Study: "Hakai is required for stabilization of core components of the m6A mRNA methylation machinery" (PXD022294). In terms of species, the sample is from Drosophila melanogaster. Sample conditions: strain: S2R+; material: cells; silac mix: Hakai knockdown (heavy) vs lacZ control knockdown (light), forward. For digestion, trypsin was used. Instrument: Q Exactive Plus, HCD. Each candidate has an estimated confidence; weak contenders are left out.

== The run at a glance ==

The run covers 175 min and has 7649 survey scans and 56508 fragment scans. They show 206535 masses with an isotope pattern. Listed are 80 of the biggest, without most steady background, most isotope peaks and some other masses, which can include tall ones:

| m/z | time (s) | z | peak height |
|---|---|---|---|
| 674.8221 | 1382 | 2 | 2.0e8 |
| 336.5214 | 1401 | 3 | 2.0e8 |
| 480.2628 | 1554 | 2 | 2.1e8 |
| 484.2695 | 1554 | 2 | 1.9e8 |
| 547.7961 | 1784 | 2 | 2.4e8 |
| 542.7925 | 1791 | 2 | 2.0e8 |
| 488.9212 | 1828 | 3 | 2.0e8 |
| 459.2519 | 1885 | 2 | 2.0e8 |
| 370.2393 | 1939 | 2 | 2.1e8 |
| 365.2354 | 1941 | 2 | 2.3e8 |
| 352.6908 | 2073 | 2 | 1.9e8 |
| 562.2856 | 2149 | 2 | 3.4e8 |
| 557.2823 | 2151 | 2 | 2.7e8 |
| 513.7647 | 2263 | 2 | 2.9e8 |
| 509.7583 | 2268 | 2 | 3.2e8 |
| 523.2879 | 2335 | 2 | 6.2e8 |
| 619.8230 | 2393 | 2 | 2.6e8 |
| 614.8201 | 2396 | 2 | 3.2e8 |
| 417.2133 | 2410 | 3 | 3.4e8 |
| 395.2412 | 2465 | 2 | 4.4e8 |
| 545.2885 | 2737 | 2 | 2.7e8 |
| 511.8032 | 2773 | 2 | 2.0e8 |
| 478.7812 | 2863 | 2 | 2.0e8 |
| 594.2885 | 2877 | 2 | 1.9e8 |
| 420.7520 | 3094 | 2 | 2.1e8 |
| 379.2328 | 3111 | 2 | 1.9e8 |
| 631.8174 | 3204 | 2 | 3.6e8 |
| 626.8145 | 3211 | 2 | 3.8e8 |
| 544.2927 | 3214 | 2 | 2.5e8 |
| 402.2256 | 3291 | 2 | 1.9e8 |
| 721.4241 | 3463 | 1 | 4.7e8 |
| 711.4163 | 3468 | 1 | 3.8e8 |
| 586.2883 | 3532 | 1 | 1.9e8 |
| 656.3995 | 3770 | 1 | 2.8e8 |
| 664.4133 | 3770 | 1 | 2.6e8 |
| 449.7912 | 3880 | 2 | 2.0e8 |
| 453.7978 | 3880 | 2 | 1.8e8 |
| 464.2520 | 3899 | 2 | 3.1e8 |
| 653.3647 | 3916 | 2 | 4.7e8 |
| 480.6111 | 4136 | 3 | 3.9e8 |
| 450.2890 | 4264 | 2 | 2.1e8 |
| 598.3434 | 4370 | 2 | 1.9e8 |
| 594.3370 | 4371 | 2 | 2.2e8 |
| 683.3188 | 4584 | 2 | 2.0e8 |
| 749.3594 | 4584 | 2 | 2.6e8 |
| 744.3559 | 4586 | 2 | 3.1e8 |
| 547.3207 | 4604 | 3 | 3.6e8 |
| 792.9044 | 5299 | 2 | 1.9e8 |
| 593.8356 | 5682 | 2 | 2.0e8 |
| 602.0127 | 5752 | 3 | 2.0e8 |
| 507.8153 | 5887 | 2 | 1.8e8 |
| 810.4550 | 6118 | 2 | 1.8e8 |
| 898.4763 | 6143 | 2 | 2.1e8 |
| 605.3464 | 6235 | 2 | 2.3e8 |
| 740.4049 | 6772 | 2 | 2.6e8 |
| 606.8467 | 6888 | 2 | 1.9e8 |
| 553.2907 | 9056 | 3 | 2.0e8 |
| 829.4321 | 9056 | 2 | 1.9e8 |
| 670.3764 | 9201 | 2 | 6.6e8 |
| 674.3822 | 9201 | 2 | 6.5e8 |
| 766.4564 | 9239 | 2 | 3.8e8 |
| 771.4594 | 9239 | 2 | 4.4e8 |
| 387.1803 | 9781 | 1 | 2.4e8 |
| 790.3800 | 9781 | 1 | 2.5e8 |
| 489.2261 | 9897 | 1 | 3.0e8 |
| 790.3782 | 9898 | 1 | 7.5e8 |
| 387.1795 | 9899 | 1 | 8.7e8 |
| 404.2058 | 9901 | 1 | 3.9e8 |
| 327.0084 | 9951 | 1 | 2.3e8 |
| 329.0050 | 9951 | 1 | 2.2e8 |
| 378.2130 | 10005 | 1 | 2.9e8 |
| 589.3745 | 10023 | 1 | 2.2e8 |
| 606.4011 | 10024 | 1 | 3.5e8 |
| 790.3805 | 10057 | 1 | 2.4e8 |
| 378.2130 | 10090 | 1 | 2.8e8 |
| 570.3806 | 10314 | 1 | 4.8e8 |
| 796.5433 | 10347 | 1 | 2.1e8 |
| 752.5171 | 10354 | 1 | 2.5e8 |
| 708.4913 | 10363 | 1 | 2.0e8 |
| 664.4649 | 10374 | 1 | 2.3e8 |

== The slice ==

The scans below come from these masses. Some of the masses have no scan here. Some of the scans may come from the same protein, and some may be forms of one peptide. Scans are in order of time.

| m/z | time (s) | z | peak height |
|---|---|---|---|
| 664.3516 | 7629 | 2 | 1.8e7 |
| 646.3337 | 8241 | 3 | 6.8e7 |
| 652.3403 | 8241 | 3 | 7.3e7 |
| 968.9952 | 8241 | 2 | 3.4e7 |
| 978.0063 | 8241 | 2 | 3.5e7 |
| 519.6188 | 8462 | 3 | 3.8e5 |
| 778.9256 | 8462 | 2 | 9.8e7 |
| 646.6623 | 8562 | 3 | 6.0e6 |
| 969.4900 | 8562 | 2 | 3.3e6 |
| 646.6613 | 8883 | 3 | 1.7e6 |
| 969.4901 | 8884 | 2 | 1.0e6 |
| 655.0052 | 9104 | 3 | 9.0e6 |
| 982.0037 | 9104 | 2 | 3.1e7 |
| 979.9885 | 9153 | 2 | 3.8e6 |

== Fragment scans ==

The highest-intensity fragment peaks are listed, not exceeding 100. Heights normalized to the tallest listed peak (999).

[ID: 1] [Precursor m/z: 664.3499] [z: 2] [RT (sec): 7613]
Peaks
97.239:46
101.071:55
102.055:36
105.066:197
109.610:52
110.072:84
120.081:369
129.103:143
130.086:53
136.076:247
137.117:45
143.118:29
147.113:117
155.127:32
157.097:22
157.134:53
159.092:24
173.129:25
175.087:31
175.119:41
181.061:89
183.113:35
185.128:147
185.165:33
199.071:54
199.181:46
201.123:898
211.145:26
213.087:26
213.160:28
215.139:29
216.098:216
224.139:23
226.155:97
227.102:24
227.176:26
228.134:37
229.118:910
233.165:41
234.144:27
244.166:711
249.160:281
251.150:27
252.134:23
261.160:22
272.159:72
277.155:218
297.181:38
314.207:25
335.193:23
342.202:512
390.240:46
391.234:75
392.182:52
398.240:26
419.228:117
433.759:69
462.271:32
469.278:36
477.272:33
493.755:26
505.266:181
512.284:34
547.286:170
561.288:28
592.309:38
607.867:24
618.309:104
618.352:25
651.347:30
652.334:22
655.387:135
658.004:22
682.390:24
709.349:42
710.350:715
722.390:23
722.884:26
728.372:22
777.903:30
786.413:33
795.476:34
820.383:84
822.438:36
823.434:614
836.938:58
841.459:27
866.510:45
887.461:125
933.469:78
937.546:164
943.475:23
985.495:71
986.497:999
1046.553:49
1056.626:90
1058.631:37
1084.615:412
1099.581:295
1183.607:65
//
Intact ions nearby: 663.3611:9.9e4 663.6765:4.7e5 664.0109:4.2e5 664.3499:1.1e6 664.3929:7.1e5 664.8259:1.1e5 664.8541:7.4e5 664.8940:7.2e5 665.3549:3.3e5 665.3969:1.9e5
Labelled peaks:
185.128 y1
272.159 y2
419.228 y3
547.286 y4
710.350 y5
823.434 y6
986.497 y7
493.755 y7++
1099.581 y8
229.118 b2
342.202 b3
505.266 b4
618.352 b5
201.123 a2
314.207 a3
477.272 a4
199.181 internal II-CO
227.176 internal II
249.160 internal IY-CO
277.155 internal IY
390.240 internal IIY
101.071 immonium Q
120.081 immonium F
136.076 immonium Y
Sequences that fit:
* DIIYLYQFSR[Label:13C(6)15N(4)] (0.99)
Source protein: Failed axon connections (fax, Q95RI5)

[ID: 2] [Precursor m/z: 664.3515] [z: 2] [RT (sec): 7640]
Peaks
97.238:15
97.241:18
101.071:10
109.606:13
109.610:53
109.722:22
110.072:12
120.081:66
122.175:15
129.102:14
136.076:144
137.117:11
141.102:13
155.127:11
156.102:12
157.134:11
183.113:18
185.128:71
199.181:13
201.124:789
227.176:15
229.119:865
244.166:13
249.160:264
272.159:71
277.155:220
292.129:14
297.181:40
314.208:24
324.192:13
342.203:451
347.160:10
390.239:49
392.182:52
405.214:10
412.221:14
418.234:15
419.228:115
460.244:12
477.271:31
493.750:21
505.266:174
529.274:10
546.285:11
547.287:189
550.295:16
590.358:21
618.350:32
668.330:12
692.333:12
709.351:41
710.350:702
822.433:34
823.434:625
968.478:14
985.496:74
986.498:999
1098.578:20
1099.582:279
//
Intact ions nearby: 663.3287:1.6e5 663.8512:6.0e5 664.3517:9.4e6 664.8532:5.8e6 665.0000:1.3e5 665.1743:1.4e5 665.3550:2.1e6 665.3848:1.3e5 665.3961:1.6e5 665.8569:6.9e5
The same precursor as scan 1 and at about the same time. Shared peaks include scan 1's y2, y3, y4, y5, y6, y7, y7++ and y8.
Labelled peaks:
185.128 y1
272.159 y2
419.228 y3
547.287 y4
710.350 y5
823.434 y6
412.221 y6++
986.498 y7
493.750 y7++
1099.582 y8
550.295 y8++
229.119 b2
342.203 b3
505.266 b4
618.350 b5
529.274 y4-H2O
692.333 y5-H2O
324.192 b3-H2O
201.124 a2
314.208 a3
477.271 a4
590.358 a5
199.181 internal II-CO
227.176 internal II
249.160 internal IY-CO
277.155 internal IY
292.129 internal YQ
390.239 internal IIY
405.214 internal LYQ
101.071 immonium Q
120.081 immonium F
136.076 immonium Y
Sequences that fit:
* DIIYLYQFSR[Label:13C(6)15N(4)] (0.99)
Source protein: Failed axon connections (fax, Q95RI5)

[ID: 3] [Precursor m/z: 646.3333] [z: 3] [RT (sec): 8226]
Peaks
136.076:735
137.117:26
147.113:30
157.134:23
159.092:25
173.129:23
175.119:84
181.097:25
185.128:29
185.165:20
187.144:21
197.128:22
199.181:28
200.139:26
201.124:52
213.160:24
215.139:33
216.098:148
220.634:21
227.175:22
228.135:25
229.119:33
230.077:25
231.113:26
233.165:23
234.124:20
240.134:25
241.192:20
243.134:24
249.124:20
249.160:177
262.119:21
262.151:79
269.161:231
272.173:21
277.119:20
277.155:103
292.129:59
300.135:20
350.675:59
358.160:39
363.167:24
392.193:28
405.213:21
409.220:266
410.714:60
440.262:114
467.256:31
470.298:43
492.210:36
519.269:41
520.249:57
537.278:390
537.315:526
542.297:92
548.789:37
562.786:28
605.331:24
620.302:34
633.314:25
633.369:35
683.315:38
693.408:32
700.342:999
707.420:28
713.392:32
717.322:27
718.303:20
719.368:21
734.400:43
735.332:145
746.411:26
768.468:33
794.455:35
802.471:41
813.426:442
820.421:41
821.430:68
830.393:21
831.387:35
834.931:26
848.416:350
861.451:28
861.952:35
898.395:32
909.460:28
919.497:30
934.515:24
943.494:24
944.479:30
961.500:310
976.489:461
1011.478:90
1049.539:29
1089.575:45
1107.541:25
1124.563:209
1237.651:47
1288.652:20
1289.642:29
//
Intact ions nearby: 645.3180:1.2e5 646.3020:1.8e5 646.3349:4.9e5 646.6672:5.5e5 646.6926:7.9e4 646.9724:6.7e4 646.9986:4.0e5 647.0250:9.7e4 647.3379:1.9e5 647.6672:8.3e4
Labelled peaks:
175.119 y1
262.151 y2
409.220 y3
537.278 y4
700.342 y5
350.675 y5++
813.426 y6
976.489 y7
1089.575 y8
861.451 y13++
216.098 b2
363.167 b3
492.210 b4
620.302 b5
735.332 b6
848.416 b7
961.500 b8
1124.563 b9
562.786 b9++
1237.651 b10
392.193 y3-NH3
519.269 y4-H2O
520.249 y4-NH3
683.315 y5-NH3
909.460 y14-H2O++
717.322 b6-H2O
718.303 b6-NH3
831.387 b7-NH3
943.494 b8-H2O
944.479 b8-NH3
1107.541 b9-NH3
820.421 a7
199.181 internal II-CO
201.124 internal DI-CO
227.175 internal II
229.119 internal DI
234.124 internal NF-CO
249.124 internal FE-CO
249.160 internal IY-CO
262.119 internal NF
277.119 internal FE
277.155 internal IY
292.129 internal YQ
405.213 internal FEK
470.298 internal KDII
136.076 immonium Y
861.952 y13++ isotope
Sequences that fit:
* TNFEKDIIYLYQFSR (0.99)
Source protein: Failed axon connections (fax, Q95RI5)

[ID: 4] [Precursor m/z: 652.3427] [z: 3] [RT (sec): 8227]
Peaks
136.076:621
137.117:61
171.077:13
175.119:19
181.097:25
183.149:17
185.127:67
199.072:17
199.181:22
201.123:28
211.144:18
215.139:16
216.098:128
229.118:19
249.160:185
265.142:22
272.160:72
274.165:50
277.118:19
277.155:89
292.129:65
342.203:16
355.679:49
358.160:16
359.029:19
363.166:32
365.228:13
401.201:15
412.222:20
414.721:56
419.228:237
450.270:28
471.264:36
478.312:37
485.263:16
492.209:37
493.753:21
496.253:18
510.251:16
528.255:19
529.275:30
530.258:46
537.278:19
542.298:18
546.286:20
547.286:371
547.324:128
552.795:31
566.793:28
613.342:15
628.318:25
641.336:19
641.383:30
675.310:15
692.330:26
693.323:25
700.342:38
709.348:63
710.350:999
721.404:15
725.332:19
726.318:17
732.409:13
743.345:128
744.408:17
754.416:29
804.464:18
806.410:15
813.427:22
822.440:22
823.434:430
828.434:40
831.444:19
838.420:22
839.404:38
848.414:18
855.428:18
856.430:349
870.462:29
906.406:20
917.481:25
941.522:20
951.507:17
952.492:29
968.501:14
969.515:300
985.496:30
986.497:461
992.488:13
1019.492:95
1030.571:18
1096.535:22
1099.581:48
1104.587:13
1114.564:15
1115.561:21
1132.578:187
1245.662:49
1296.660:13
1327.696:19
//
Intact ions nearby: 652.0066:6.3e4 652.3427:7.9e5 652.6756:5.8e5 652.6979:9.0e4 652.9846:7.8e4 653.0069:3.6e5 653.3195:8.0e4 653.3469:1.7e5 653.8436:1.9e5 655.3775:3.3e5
Against scan 3, the neutral mass is about 18.03 Da heavier. Recurring here: scan 3's b2, b3 and b4. Moved by the same mass, divided by the ion's charge: that scan's y13++ to 870.462.
Labelled peaks:
185.127 y1
272.160 y2
419.228 y3
547.286 y4
710.350 y5
355.679 y5++
823.434 y6
412.222 y6++
986.497 y7
493.753 y7++
1099.581 y8
1327.696 y10
732.409 y11++
870.462 y13++
216.098 b2
363.166 b3
492.209 b4
628.318 b5
743.345 b6
856.430 b7
969.515 b8
485.263 b8++
1132.578 b9
566.793 b9++
1245.662 b10
529.275 y4-H2O
530.258 y4-NH3
265.142 y4-H2O++
693.323 y5-NH3
806.410 y6-NH3
199.072 b2-NH3
725.332 b6-H2O
726.318 b6-NH3
838.420 b7-H2O
839.404 b7-NH3
951.507 b8-H2O
952.492 b8-NH3
1114.564 b9-H2O
1115.561 b9-NH3
828.434 a7
941.522 a8
1104.587 a9
201.123 internal DI-CO
229.118 internal DI
249.160 internal IY-CO
277.118 internal FE
277.155 internal IY
292.129 internal YQ
342.203 internal DII
365.228 internal K[Label:13C(6)15N(2)]DI
478.312 internal K[Label:13C(6)15N(2)]DII
528.255 internal FEK[Label:13C(6)15N(2)]D
136.076 immonium Y
Sequences that fit:
* TNFEK[Label:13C(6)15N(2)]DIIYLYQFSR[Label:13C(6)15N(4)] (0.99)
Source protein: Failed axon connections (fax, Q95RI5)

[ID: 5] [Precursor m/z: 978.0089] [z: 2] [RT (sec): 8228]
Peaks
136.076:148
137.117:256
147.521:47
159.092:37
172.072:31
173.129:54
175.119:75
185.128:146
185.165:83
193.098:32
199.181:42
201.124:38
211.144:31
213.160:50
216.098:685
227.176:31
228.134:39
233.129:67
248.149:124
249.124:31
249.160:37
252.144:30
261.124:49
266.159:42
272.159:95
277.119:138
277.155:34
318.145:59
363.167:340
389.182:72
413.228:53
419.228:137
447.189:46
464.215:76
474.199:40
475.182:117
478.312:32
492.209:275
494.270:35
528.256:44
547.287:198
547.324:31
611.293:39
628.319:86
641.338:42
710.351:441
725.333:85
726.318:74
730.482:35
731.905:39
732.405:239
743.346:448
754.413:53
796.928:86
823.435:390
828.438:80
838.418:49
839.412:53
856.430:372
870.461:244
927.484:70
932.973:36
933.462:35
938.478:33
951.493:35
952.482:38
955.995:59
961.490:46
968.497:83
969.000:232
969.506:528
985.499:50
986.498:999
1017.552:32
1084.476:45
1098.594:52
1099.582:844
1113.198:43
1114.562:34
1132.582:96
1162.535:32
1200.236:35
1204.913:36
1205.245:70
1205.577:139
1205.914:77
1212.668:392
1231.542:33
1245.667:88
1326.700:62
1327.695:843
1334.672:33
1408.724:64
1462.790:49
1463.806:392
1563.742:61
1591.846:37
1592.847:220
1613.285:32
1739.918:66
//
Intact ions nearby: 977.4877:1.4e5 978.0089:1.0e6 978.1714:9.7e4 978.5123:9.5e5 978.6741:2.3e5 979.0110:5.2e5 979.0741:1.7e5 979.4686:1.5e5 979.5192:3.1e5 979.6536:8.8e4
The same neutral mass as scan 4, at another charge and at about the same time. Shared peaks include scan 4's y4, y5, y6, y7, y8, y10, y11++ and y13++.
Labelled peaks:
185.128 y1
272.159 y2
419.228 y3
547.287 y4
710.351 y5
823.435 y6
986.498 y7
1099.582 y8
1212.668 y9
1327.695 y10
1463.806 y11
732.405 y11++
1592.847 y12
796.928 y12++
1739.918 y13
870.461 y13++
927.484 y14++
216.098 b2
363.167 b3
492.209 b4
628.319 b5
743.346 b6
856.430 b7
969.506 b8
1132.582 b9
1245.667 b10
1408.724 b11
474.199 b4-H2O
475.182 b4-NH3
611.293 b5-NH3
725.333 b6-H2O
726.318 b6-NH3
838.418 b7-H2O
952.482 b8-NH3
1114.562 b9-H2O
464.215 a4
828.438 a7
969.000 precursor-H2O++
199.181 internal II-CO
227.176 internal II
248.149 internal EK[Label:13C(6)15N(2)]-H2O
249.124 internal FE-CO
249.160 internal IY-CO
252.144 internal K[Label:13C(6)15N(2)]D
266.159 internal EK[Label:13C(6)15N(2)]
277.119 internal FE
277.155 internal IY
413.228 internal FEK[Label:13C(6)15N(2)]
478.312 internal K[Label:13C(6)15N(2)]DII
494.270 internal EK[Label:13C(6)15N(2)]DI
528.256 internal FEK[Label:13C(6)15N(2)]D
136.076 immonium Y
Sequences that fit:
* TNFEK[Label:13C(6)15N(2)]DIIYLYQFSR[Label:13C(6)15N(4)] (0.99)
Source protein: Failed axon connections (fax, Q95RI5)

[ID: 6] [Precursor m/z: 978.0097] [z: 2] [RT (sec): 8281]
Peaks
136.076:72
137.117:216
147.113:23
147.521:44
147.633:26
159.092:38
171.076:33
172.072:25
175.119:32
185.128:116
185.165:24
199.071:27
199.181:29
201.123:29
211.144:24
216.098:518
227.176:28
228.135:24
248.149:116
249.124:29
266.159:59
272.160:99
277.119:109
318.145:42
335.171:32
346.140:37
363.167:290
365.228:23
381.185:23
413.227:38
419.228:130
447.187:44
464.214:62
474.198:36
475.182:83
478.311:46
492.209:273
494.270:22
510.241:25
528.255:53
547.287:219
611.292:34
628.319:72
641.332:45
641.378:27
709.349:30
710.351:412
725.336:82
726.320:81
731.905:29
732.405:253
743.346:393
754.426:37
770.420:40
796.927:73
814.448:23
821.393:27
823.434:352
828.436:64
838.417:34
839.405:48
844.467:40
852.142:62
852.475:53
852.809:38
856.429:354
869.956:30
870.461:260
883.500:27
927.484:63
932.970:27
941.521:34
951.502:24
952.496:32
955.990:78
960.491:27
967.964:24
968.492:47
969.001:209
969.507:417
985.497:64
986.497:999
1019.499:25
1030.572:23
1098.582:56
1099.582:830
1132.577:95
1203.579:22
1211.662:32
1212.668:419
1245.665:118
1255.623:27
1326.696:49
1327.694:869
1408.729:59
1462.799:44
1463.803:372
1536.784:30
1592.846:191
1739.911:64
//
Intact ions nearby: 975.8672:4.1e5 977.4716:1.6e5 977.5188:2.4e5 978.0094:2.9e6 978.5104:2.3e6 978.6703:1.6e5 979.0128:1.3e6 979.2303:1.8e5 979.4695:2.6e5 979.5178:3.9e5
Same neutral mass as scan 4, at another charge. Shared peaks include that scan's y4, y5, y6, y7, y8, y10, y11++ and y13++.
Labelled peaks:
185.128 y1
272.160 y2
419.228 y3
547.287 y4
710.351 y5
823.434 y6
986.497 y7
1099.582 y8
1212.668 y9
1327.694 y10
1463.803 y11
732.405 y11++
1592.846 y12
796.927 y12++
1739.911 y13
870.461 y13++
927.484 y14++
216.098 b2
363.167 b3
492.209 b4
628.319 b5
743.346 b6
856.429 b7
969.507 b8
1132.577 b9
1245.665 b10
1408.729 b11
1536.784 b12
968.492 y7-H2O
199.071 b2-NH3
346.140 b3-NH3
474.198 b4-H2O
475.182 b4-NH3
611.292 b5-NH3
725.336 b6-H2O
726.320 b6-NH3
838.417 b7-H2O
839.405 b7-NH3
951.502 b8-H2O
952.496 b8-NH3
335.171 a3
464.214 a4
828.436 a7
941.521 a8
969.001 precursor-H2O++
199.181 internal II-CO
227.176 internal II
248.149 internal EK[Label:13C(6)15N(2)]-H2O
249.124 internal FE-CO
266.159 internal EK[Label:13C(6)15N(2)]
277.119 internal FE
365.228 internal K[Label:13C(6)15N(2)]DI
381.185 internal EK[Label:13C(6)15N(2)]D
413.227 internal FEK[Label:13C(6)15N(2)]
478.311 internal K[Label:13C(6)15N(2)]DII
494.270 internal EK[Label:13C(6)15N(2)]DI
528.255 internal FEK[Label:13C(6)15N(2)]D
136.076 immonium Y
Sequences that fit:
* TNFEK[Label:13C(6)15N(2)]DIIYLYQFSR[Label:13C(6)15N(4)] (0.99)
Source protein: Failed axon connections (fax, Q95RI5)

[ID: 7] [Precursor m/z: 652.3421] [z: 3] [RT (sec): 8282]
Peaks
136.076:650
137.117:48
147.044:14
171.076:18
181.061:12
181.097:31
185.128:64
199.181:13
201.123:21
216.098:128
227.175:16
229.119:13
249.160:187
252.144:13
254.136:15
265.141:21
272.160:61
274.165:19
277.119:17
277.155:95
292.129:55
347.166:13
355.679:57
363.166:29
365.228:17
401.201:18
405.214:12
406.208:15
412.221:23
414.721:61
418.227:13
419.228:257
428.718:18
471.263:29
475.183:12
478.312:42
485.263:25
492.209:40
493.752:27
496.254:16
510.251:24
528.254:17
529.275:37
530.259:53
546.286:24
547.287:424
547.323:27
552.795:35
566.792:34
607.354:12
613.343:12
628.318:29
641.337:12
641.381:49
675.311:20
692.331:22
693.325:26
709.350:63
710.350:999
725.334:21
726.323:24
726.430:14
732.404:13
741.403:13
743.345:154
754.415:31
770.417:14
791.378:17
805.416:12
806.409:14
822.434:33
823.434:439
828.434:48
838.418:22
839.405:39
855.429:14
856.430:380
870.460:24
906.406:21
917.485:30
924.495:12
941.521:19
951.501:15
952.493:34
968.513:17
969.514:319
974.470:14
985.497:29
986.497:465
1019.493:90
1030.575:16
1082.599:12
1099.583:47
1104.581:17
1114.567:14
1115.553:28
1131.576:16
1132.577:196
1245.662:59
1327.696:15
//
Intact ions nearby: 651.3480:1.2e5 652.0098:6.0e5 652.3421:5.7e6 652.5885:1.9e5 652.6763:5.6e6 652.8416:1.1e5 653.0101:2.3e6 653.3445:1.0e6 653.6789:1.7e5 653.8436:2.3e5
Same neutral mass as scan 6, in a different charge state and at about the same time. The peaks in common include scan 6's y4, y5, y6, y7, y8, y10, y11++ and y13++.
Labelled peaks:
185.128 y1
272.160 y2
419.228 y3
547.287 y4
710.350 y5
355.679 y5++
823.434 y6
412.221 y6++
986.497 y7
493.752 y7++
1099.583 y8
1327.696 y10
732.404 y11++
870.460 y13++
216.098 b2
363.166 b3
492.209 b4
628.318 b5
743.345 b6
856.430 b7
428.718 b7++
969.514 b8
485.263 b8++
1132.577 b9
566.792 b9++
1245.662 b10
529.275 y4-H2O
530.259 y4-NH3
265.141 y4-H2O++
693.325 y5-NH3
347.166 y5-NH3++
805.416 y6-H2O
806.409 y6-NH3
475.183 b4-NH3
725.334 b6-H2O
726.323 b6-NH3
838.418 b7-H2O
839.405 b7-NH3
951.501 b8-H2O
952.493 b8-NH3
1114.567 b9-H2O
1115.553 b9-NH3
828.434 a7
941.521 a8
1104.581 a9
199.181 internal II-CO
201.123 internal DI-CO
227.175 internal II
229.119 internal DI
249.160 internal IY-CO
252.144 internal K[Label:13C(6)15N(2)]D
277.119 internal FE
277.155 internal IY
292.129 internal YQ
365.228 internal K[Label:13C(6)15N(2)]DI
405.214 internal LYQ
478.312 internal K[Label:13C(6)15N(2)]DII
528.254 internal FEK[Label:13C(6)15N(2)]D
136.076 immonium Y
Sequences that fit:
* TNFEK[Label:13C(6)15N(2)]DIIYLYQFSR[Label:13C(6)15N(4)] (0.99)
Source protein: Failed axon connections (fax, Q95RI5)

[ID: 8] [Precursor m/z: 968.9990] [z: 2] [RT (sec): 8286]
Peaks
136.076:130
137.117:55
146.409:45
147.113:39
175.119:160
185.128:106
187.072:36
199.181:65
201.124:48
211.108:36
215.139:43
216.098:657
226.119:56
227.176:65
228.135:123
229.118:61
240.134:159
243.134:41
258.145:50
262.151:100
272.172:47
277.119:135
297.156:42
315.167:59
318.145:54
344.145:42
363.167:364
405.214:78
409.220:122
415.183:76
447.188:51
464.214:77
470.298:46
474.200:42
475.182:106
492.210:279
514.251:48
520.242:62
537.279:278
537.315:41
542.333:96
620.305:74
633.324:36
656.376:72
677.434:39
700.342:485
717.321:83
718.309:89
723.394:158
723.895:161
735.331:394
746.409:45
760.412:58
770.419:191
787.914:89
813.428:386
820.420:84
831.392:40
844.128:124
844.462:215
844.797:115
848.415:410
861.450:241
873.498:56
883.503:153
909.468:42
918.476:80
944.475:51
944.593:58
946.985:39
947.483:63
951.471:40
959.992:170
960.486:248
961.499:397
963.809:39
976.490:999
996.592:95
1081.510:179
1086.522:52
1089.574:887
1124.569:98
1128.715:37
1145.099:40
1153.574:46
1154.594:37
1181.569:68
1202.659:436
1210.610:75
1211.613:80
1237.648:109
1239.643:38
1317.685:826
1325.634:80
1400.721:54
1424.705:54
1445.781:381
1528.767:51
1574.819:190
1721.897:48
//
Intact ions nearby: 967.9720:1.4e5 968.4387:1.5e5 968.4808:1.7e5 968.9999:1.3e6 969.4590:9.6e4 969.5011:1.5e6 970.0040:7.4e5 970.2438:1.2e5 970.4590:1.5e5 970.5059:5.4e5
The same neutral mass as scan 3, in a different charge state. The peaks in common include scan 3's y2, y3, y4, y5, y6, y7, y8 and y13++.
Labelled peaks:
175.119 y1
262.151 y2
409.220 y3
537.279 y4
700.342 y5
813.428 y6
976.490 y7
1089.574 y8
1202.659 y9
1317.685 y10
1445.781 y11
723.394 y11++
1574.819 y12
787.914 y12++
1721.897 y13
861.450 y13++
918.476 y14++
216.098 b2
363.167 b3
492.210 b4
620.305 b5
735.331 b6
848.415 b7
961.499 b8
1124.569 b9
1237.648 b10
1400.721 b11
1528.767 b12
909.468 y14-H2O++
474.200 b4-H2O
475.182 b4-NH3
717.321 b6-H2O
718.309 b6-NH3
831.392 b7-NH3
944.475 b8-NH3
464.214 a4
820.420 a7
959.992 precursor-H2O++
960.486 precursor-NH3++
199.181 internal II-CO
201.124 internal DI-CO
227.176 internal II
229.118 internal DI
240.134 internal EK-H2O
258.145 internal EK
277.119 internal FE
405.214 internal FEK
470.298 internal KDII
520.242 internal FEKD
136.076 immonium Y
723.895 y11++ isotope
Sequences that fit:
* TNFEKDIIYLYQFSR (0.99)
Source protein: Failed axon connections (fax, Q95RI5)

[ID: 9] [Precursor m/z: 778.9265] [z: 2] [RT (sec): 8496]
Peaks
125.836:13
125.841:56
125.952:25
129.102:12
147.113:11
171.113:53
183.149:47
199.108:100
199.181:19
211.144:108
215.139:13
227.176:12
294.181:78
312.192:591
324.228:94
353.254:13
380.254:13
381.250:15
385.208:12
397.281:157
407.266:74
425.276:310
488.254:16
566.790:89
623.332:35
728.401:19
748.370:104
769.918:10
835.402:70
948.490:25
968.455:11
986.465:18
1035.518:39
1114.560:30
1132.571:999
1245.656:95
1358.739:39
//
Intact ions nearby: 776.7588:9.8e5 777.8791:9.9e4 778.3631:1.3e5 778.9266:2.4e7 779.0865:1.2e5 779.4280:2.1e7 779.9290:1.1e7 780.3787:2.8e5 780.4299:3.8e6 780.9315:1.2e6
Labelled peaks:
147.113 y1
488.254 y3
748.370 y5
835.402 y6
948.490 y7
1035.518 y8
1132.571 y9
566.790 y9++
1245.656 y10
623.332 y10++
1358.739 y11
728.401 y12++
199.108 b2
312.192 b3
425.276 b4
129.102 y1-H2O
1114.560 y9-H2O
294.181 b3-H2O
407.266 b4-H2O
171.113 a2
397.281 a4
769.918 precursor-H2O++
183.149 internal PL-CO
199.181 internal LL-CO
211.144 internal PL
227.176 internal LL
324.228 internal PLL
385.208 internal PSLS
Sequences that fit:
* TPLLPSLSPYC[Nethylmaleimide]LK (0.99)
Source protein: Failed axon connections (fax, Q95RI5)

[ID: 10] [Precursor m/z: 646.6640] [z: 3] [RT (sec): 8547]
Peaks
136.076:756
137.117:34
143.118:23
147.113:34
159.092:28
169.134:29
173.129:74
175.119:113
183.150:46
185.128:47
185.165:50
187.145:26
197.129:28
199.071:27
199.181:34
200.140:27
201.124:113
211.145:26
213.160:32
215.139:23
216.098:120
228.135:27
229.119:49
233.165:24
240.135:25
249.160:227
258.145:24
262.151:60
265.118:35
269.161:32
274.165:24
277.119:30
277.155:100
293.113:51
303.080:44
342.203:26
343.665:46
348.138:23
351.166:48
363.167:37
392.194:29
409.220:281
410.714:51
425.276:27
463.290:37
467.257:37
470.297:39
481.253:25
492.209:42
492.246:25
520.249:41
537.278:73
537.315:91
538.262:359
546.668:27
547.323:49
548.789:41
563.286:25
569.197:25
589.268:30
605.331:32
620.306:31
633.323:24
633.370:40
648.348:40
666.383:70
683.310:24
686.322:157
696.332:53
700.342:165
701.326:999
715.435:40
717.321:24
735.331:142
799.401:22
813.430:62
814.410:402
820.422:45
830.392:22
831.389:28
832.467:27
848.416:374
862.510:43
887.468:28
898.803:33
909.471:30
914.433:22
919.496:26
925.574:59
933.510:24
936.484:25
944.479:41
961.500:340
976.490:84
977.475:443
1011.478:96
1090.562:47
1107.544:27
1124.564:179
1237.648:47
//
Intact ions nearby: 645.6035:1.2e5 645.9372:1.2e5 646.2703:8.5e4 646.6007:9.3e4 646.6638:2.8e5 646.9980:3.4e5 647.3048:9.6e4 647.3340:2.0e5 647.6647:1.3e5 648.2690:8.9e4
Compared with scan 8, the neutral mass is about 0.99 Da heavier. Shared peaks include that scan's b6, b7, b8, b9, b10, y1, y2 and y3. Shifted by that mass: scan 8's y4 to 538.262, y5 to 701.326, y6 to 814.410, y7 to 977.475, y8 to 1090.562.
Labelled peaks:
175.119 y1
262.151 y2
409.220 y3
538.262 y4
701.326 y5
351.166 y5++
814.410 y6
977.475 y7
1090.562 y8
216.098 b2
363.167 b3
492.209 b4
620.306 b5
735.331 b6
848.416 b7
961.500 b8
481.253 b8++
1124.564 b9
1237.648 b10
392.194 y3-NH3
520.249 y4-H2O
683.310 y5-H2O
199.071 b2-NH3
717.321 b6-H2O
831.389 b7-NH3
944.479 b8-NH3
1107.544 b9-NH3
820.422 a7
933.510 a8
201.124 internal DI-CO
229.119 internal DI
240.135 internal EK-H2O
249.160 internal IY-CO
258.145 internal EK
265.118 internal YQ[Deamidated]-CO
277.119 internal FE
277.155 internal IY
293.113 internal YQ[Deamidated]
342.203 internal DII
470.297 internal KDII
136.076 immonium Y
Sequences that fit:
* TNFEKDIIYLYQ[Deamidated]FSR (0.98)
Source protein: Failed axon connections (fax, Q95RI5)

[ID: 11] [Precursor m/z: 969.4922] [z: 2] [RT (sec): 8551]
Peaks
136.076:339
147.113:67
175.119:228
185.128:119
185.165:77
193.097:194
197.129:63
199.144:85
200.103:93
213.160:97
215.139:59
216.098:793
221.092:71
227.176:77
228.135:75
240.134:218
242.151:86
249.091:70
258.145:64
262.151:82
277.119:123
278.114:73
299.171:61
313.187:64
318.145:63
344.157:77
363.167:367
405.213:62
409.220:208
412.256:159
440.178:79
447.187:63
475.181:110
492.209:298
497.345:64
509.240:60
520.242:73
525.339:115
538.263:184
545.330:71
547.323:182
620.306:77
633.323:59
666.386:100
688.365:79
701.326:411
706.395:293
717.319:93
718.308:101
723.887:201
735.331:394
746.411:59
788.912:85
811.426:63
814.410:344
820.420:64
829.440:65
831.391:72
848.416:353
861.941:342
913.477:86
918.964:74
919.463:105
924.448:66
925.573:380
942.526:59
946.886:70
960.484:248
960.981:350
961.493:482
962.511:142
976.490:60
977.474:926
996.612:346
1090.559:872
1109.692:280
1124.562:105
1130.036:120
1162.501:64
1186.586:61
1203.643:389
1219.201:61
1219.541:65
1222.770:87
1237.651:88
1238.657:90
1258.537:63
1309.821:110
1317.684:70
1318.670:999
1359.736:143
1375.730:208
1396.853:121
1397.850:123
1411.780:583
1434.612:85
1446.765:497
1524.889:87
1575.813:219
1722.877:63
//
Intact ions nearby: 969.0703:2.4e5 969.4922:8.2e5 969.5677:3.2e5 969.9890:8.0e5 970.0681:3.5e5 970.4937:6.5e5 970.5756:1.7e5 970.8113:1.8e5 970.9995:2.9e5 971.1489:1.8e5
The same neutral mass as scan 10, in a different charge state and at about the same time. The peaks in common include that scan's y1, y2, y3, y4, y5, y6, y7 and y8.
Labelled peaks:
175.119 y1
262.151 y2
409.220 y3
538.263 y4
701.326 y5
814.410 y6
977.474 y7
1090.559 y8
1203.643 y9
1318.670 y10
1446.765 y11
723.887 y11++
1575.813 y12
1722.877 y13
861.941 y13++
918.964 y14++
216.098 b2
363.167 b3
492.209 b4
620.306 b5
735.331 b6
848.416 b7
961.493 b8
1124.562 b9
1237.651 b10
475.181 b4-NH3
717.319 b6-H2O
718.308 b6-NH3
831.391 b7-NH3
820.420 a7
960.484 precursor-H2O++
960.981 precursor-NH3++
227.176 internal II
240.134 internal EK-H2O
258.145 internal EK
277.119 internal FE
405.213 internal FEK
520.242 internal FEKD
136.076 immonium Y
919.463 y14++ isotope
1238.657 b10 isotope
Sequences that fit:
* TNFEKDIIYLYQ[Deamidated]FSR (0.99)
Source protein: Failed axon connections (fax, Q95RI5)

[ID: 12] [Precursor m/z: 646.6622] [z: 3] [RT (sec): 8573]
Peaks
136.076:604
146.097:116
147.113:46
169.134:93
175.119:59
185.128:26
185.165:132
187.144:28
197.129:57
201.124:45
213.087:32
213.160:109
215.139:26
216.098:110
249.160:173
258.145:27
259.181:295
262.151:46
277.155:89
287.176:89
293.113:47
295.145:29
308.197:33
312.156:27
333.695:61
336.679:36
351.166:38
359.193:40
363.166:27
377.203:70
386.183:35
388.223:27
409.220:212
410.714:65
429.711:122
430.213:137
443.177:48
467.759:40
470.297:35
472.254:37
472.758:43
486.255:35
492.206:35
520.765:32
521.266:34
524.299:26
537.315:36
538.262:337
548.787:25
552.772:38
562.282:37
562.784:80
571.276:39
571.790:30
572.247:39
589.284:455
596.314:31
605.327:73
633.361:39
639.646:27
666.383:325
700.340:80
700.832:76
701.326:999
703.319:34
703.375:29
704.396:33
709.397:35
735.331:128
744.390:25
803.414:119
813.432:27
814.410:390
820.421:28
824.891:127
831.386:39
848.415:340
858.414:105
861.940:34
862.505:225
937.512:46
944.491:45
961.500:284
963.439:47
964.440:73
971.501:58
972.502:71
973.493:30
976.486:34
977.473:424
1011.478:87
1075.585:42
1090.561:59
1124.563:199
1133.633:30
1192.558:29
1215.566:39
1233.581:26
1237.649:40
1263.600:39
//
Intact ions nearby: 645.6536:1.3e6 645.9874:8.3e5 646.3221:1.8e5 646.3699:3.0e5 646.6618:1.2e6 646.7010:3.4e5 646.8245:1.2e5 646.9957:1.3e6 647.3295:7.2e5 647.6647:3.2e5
The same neutral mass as scan 11, at another charge and at about the same time. Recurring here: scan 11's y2, y3, y4, y5, y6, y7, y8 and y13++.
Labelled peaks:
175.119 y1
262.151 y2
409.220 y3
538.262 y4
701.326 y5
351.166 y5++
814.410 y6
977.473 y7
1090.561 y8
861.940 y13++
216.098 b2
363.166 b3
492.206 b4
735.331 b6
848.415 b7
961.500 b8
1124.563 b9
562.784 b9++
1237.649 b10
831.386 b7-NH3
820.421 a7
249.160 internal IY-CO
258.145 internal EK
277.155 internal IY
293.113 internal YQ[Deamidated]
470.297 internal KDII
486.255 internal EKDI
136.076 immonium Y
Sequences that fit:
* TNFEKDIIYLYQ[Deamidated]FSR (0.99)
Source protein: Failed axon connections (fax, Q95RI5)

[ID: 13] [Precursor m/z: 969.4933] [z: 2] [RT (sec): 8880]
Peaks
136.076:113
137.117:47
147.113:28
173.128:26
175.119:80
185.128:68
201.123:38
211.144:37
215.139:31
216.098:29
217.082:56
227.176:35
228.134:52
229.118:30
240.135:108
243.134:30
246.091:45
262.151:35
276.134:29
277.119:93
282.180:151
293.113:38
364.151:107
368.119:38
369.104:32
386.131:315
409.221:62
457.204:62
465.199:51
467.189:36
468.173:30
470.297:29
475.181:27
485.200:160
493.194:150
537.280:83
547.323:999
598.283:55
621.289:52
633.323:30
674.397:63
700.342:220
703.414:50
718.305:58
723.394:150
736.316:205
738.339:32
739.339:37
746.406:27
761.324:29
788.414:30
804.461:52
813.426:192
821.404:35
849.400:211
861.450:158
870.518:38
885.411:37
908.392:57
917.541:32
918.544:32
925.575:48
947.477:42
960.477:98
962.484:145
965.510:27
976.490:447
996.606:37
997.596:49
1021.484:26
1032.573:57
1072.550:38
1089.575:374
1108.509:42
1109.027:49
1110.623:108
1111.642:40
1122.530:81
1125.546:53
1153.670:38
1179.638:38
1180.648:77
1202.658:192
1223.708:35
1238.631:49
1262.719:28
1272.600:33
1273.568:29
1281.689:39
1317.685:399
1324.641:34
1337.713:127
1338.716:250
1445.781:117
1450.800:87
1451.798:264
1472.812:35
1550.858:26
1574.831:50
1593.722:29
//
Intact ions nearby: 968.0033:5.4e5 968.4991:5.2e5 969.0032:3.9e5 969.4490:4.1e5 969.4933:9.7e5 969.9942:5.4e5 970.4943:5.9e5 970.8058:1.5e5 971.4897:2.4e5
Same neutral mass as scan 10, at another charge, but 6 min later. A modification may sit on another residue here, which would move the fragments between the two sites. Shared peaks include scan 10's y1, y2 and y3.
Labelled peaks:
175.119 y1
262.151 y2
409.221 y3
537.280 y4
700.342 y5
813.426 y6
976.490 y7
1089.575 y8
1202.658 y9
1317.685 y10
1445.781 y11
723.394 y11++
1574.831 y12
861.450 y13++
217.082 b2
364.151 b3
493.194 b4
621.289 b5
736.316 b6
849.400 b7
962.484 b8
1125.546 b9
1238.631 b10
1072.550 y8-NH3
475.181 b4-H2O
718.305 b6-H2O
465.199 a4
821.404 a7
960.477 precursor-H2O++
201.123 internal DI-CO
227.176 internal II
229.118 internal DI
276.134 internal QF
277.119 internal FE
470.297 internal KDII
136.076 immonium Y
Sequences that fit:
* TN[Deamidated]FEKDIIYLYQFSR (0.98)
Source protein: Failed axon connections (fax, Q95RI5)

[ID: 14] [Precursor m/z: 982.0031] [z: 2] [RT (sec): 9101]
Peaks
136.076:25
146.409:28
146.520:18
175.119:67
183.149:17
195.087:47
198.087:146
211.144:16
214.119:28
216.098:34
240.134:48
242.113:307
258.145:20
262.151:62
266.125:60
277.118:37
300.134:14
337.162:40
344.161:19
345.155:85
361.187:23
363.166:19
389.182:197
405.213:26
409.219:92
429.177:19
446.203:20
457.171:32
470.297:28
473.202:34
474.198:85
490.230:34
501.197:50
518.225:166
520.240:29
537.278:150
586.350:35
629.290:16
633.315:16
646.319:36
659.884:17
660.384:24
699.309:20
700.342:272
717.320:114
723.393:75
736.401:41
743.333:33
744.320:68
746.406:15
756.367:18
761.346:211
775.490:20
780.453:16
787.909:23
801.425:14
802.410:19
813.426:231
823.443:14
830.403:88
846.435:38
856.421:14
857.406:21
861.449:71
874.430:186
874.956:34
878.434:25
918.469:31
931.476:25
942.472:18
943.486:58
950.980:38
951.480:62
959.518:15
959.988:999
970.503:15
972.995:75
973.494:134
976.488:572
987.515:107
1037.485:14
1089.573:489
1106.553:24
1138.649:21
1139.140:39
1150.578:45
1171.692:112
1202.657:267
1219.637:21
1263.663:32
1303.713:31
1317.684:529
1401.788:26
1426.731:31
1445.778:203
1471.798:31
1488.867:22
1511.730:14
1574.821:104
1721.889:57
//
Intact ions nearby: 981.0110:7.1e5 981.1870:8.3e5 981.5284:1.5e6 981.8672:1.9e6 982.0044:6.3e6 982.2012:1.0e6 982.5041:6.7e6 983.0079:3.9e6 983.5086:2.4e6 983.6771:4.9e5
Against scan 8, this peptide measures about 26.01 Da heavier. The peaks in common include that scan's y10, y11, y11++, y12, y12++, y13, y13++ and y14++. Shifted by that mass: scan 8's b2 to 242.113, b3 to 389.182, b4 to 518.225, b5 to 646.319, b6 to 761.346.
Labelled peaks:
175.119 y1
262.151 y2
409.219 y3
537.278 y4
700.342 y5
813.426 y6
976.488 y7
1089.573 y8
1202.657 y9
1317.684 y10
1445.778 y11
723.393 y11++
1574.821 y12
787.909 y12++
1721.889 y13
861.449 y13++
918.469 y14++
242.113 b2
389.182 b3
518.225 b4
646.319 b5
761.346 b6
874.430 b7
987.515 b8
1150.578 b9
1263.663 b10
1426.731 b11
501.197 b4-NH3
629.290 b5-NH3
743.333 b6-H2O
744.320 b6-NH3
856.421 b7-H2O
857.406 b7-NH3
214.119 a2
361.187 a3
490.230 a4
846.435 a7
959.518 a8
972.995 precursor-H2O++
973.494 precursor-NH3++
240.134 internal EK-H2O
258.145 internal EK
277.118 internal FE
345.155 internal QFS-H2O
363.166 internal QFS
405.213 internal FEK
470.297 internal KDII
520.240 internal FEKD
136.076 immonium Y
Sequences that fit:
* [Delta:H(2)C(2)]-TNFEKDIIYLYQFSR (0.85)
Source protein: Failed axon connections (fax, Q95RI5)

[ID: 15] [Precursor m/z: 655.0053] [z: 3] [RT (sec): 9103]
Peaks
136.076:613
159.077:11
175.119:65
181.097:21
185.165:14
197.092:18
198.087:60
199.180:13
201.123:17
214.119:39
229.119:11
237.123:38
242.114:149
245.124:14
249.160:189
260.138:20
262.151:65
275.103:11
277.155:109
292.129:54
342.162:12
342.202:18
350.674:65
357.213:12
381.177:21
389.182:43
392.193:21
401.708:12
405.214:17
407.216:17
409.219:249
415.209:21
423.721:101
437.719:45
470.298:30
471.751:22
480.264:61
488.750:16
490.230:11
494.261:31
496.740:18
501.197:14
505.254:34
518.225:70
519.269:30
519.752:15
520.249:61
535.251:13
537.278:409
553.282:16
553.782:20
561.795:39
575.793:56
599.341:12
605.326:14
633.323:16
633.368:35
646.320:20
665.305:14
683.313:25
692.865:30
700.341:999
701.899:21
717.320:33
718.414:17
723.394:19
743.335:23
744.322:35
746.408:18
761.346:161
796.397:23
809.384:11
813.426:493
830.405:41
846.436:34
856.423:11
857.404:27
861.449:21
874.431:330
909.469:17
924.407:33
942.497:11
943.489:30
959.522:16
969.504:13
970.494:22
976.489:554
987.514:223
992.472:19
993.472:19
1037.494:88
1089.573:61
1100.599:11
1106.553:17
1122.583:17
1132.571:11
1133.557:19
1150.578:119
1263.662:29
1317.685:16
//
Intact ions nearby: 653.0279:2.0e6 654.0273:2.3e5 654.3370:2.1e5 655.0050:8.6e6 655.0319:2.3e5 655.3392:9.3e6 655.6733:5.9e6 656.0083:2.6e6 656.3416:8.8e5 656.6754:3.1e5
Same neutral mass as scan 14, at another charge and at about the same time. Recurring here: scan 14's y4, y5, y6, y7, y8, y10, y11++ and y13++.
Labelled peaks:
175.119 y1
262.151 y2
409.219 y3
537.278 y4
700.341 y5
350.674 y5++
813.426 y6
407.216 y6++
976.489 y7
488.750 y7++
1089.573 y8
1317.685 y10
723.394 y11++
861.449 y13++
242.114 b2
389.182 b3
518.225 b4
646.320 b5
761.346 b6
381.177 b6++
874.431 b7
437.719 b7++
987.514 b8
494.261 b8++
1150.578 b9
575.793 b9++
1263.662 b10
245.124 y2-NH3
392.193 y3-NH3
519.269 y4-H2O
520.249 y4-NH3
260.138 y4-H2O++
683.313 y5-NH3
342.162 y5-NH3++
796.397 y6-NH3
909.469 y14-H2O++
501.197 b4-NH3
743.335 b6-H2O
744.322 b6-NH3
856.423 b7-H2O
857.404 b7-NH3
969.504 b8-H2O
970.494 b8-NH3
1132.571 b9-H2O
1133.557 b9-NH3
214.119 a2
490.230 a4
846.436 a7
959.522 a8
1122.583 a9
201.123 internal DI-CO
229.119 internal DI
249.160 internal IY-CO
277.155 internal IY
292.129 internal YQ
342.202 internal DII
357.213 internal KDI
405.214 internal FEK
470.298 internal KDII
136.076 immonium Y
Sequences that fit:
* [Delta:H(2)C(2)]-TNFEKDIIYLYQFSR (0.70)
Source protein: Failed axon connections (fax, Q95RI5), if the peptide is right

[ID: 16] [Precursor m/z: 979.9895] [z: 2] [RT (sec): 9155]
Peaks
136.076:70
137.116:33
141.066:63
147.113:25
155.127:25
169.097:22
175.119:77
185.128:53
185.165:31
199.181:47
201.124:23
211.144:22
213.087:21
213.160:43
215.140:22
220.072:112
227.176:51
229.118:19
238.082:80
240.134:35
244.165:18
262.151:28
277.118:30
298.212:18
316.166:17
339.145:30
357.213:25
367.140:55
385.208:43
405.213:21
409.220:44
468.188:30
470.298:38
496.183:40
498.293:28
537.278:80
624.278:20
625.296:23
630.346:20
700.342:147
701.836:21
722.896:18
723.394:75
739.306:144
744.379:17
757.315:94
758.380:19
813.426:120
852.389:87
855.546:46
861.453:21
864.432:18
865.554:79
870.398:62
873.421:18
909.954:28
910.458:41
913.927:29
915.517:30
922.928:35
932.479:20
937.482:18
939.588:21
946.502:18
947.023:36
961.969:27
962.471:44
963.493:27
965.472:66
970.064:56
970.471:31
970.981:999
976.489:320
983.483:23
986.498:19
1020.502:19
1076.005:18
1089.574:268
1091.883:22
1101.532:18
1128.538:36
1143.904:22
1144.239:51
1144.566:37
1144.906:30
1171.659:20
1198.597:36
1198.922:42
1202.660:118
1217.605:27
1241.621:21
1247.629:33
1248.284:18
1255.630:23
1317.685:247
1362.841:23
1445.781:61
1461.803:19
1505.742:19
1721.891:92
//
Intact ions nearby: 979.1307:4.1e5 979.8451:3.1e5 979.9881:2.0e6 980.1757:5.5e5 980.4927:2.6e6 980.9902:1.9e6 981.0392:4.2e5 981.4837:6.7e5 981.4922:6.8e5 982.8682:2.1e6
Labelled peaks: nothing assigned
Sequences that fit: no reliable match

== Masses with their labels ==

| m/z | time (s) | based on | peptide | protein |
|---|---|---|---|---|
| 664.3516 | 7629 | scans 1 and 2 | DIIYLYQFSR[Label:13C(6)15N(4)] | fax |
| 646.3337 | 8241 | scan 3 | TNFEKDIIYLYQFSR | fax |
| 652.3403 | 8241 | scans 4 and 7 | TNFEK[Label:13C(6)15N(2)]DIIYLYQFSR[Label:13C(6)15N(4)] | fax |
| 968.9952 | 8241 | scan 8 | TNFEKDIIYLYQFSR | fax |
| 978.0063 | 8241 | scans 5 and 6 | TNFEK[Label:13C(6)15N(2)]DIIYLYQFSR[Label:13C(6)15N(4)] | fax |
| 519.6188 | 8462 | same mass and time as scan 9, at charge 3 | TPLLPSLSPYC[Nethylmaleimide]LK | fax |
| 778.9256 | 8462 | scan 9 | TPLLPSLSPYC[Nethylmaleimide]LK | fax |
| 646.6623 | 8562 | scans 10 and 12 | TNFEKDIIYLYQ[Deamidated]FSR | fax |
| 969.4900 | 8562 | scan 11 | TNFEKDIIYLYQ[Deamidated]FSR | fax |
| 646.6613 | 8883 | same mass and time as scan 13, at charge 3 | TN[Deamidated]FEKDIIYLYQFSR | fax |
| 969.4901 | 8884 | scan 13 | TN[Deamidated]FEKDIIYLYQFSR | fax |
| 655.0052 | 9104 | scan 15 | [Delta:H(2)C(2)]-TNFEKDIIYLYQFSR (uncertain) | fax, if the peptide is right |
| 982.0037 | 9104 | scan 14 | [Delta:H(2)C(2)]-TNFEKDIIYLYQFSR | fax |
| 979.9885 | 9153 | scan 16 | unassigned | - |

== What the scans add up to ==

- Scans 1, 2, 3, 4, 5, 6, 7, 8, 9, 10, 11, 12, 13 and 14: 3 peptides of Failed axon connections (fax, Q95RI5). These scans cover residues 99-126 of its 418 residues. Scan 15 may belong here too.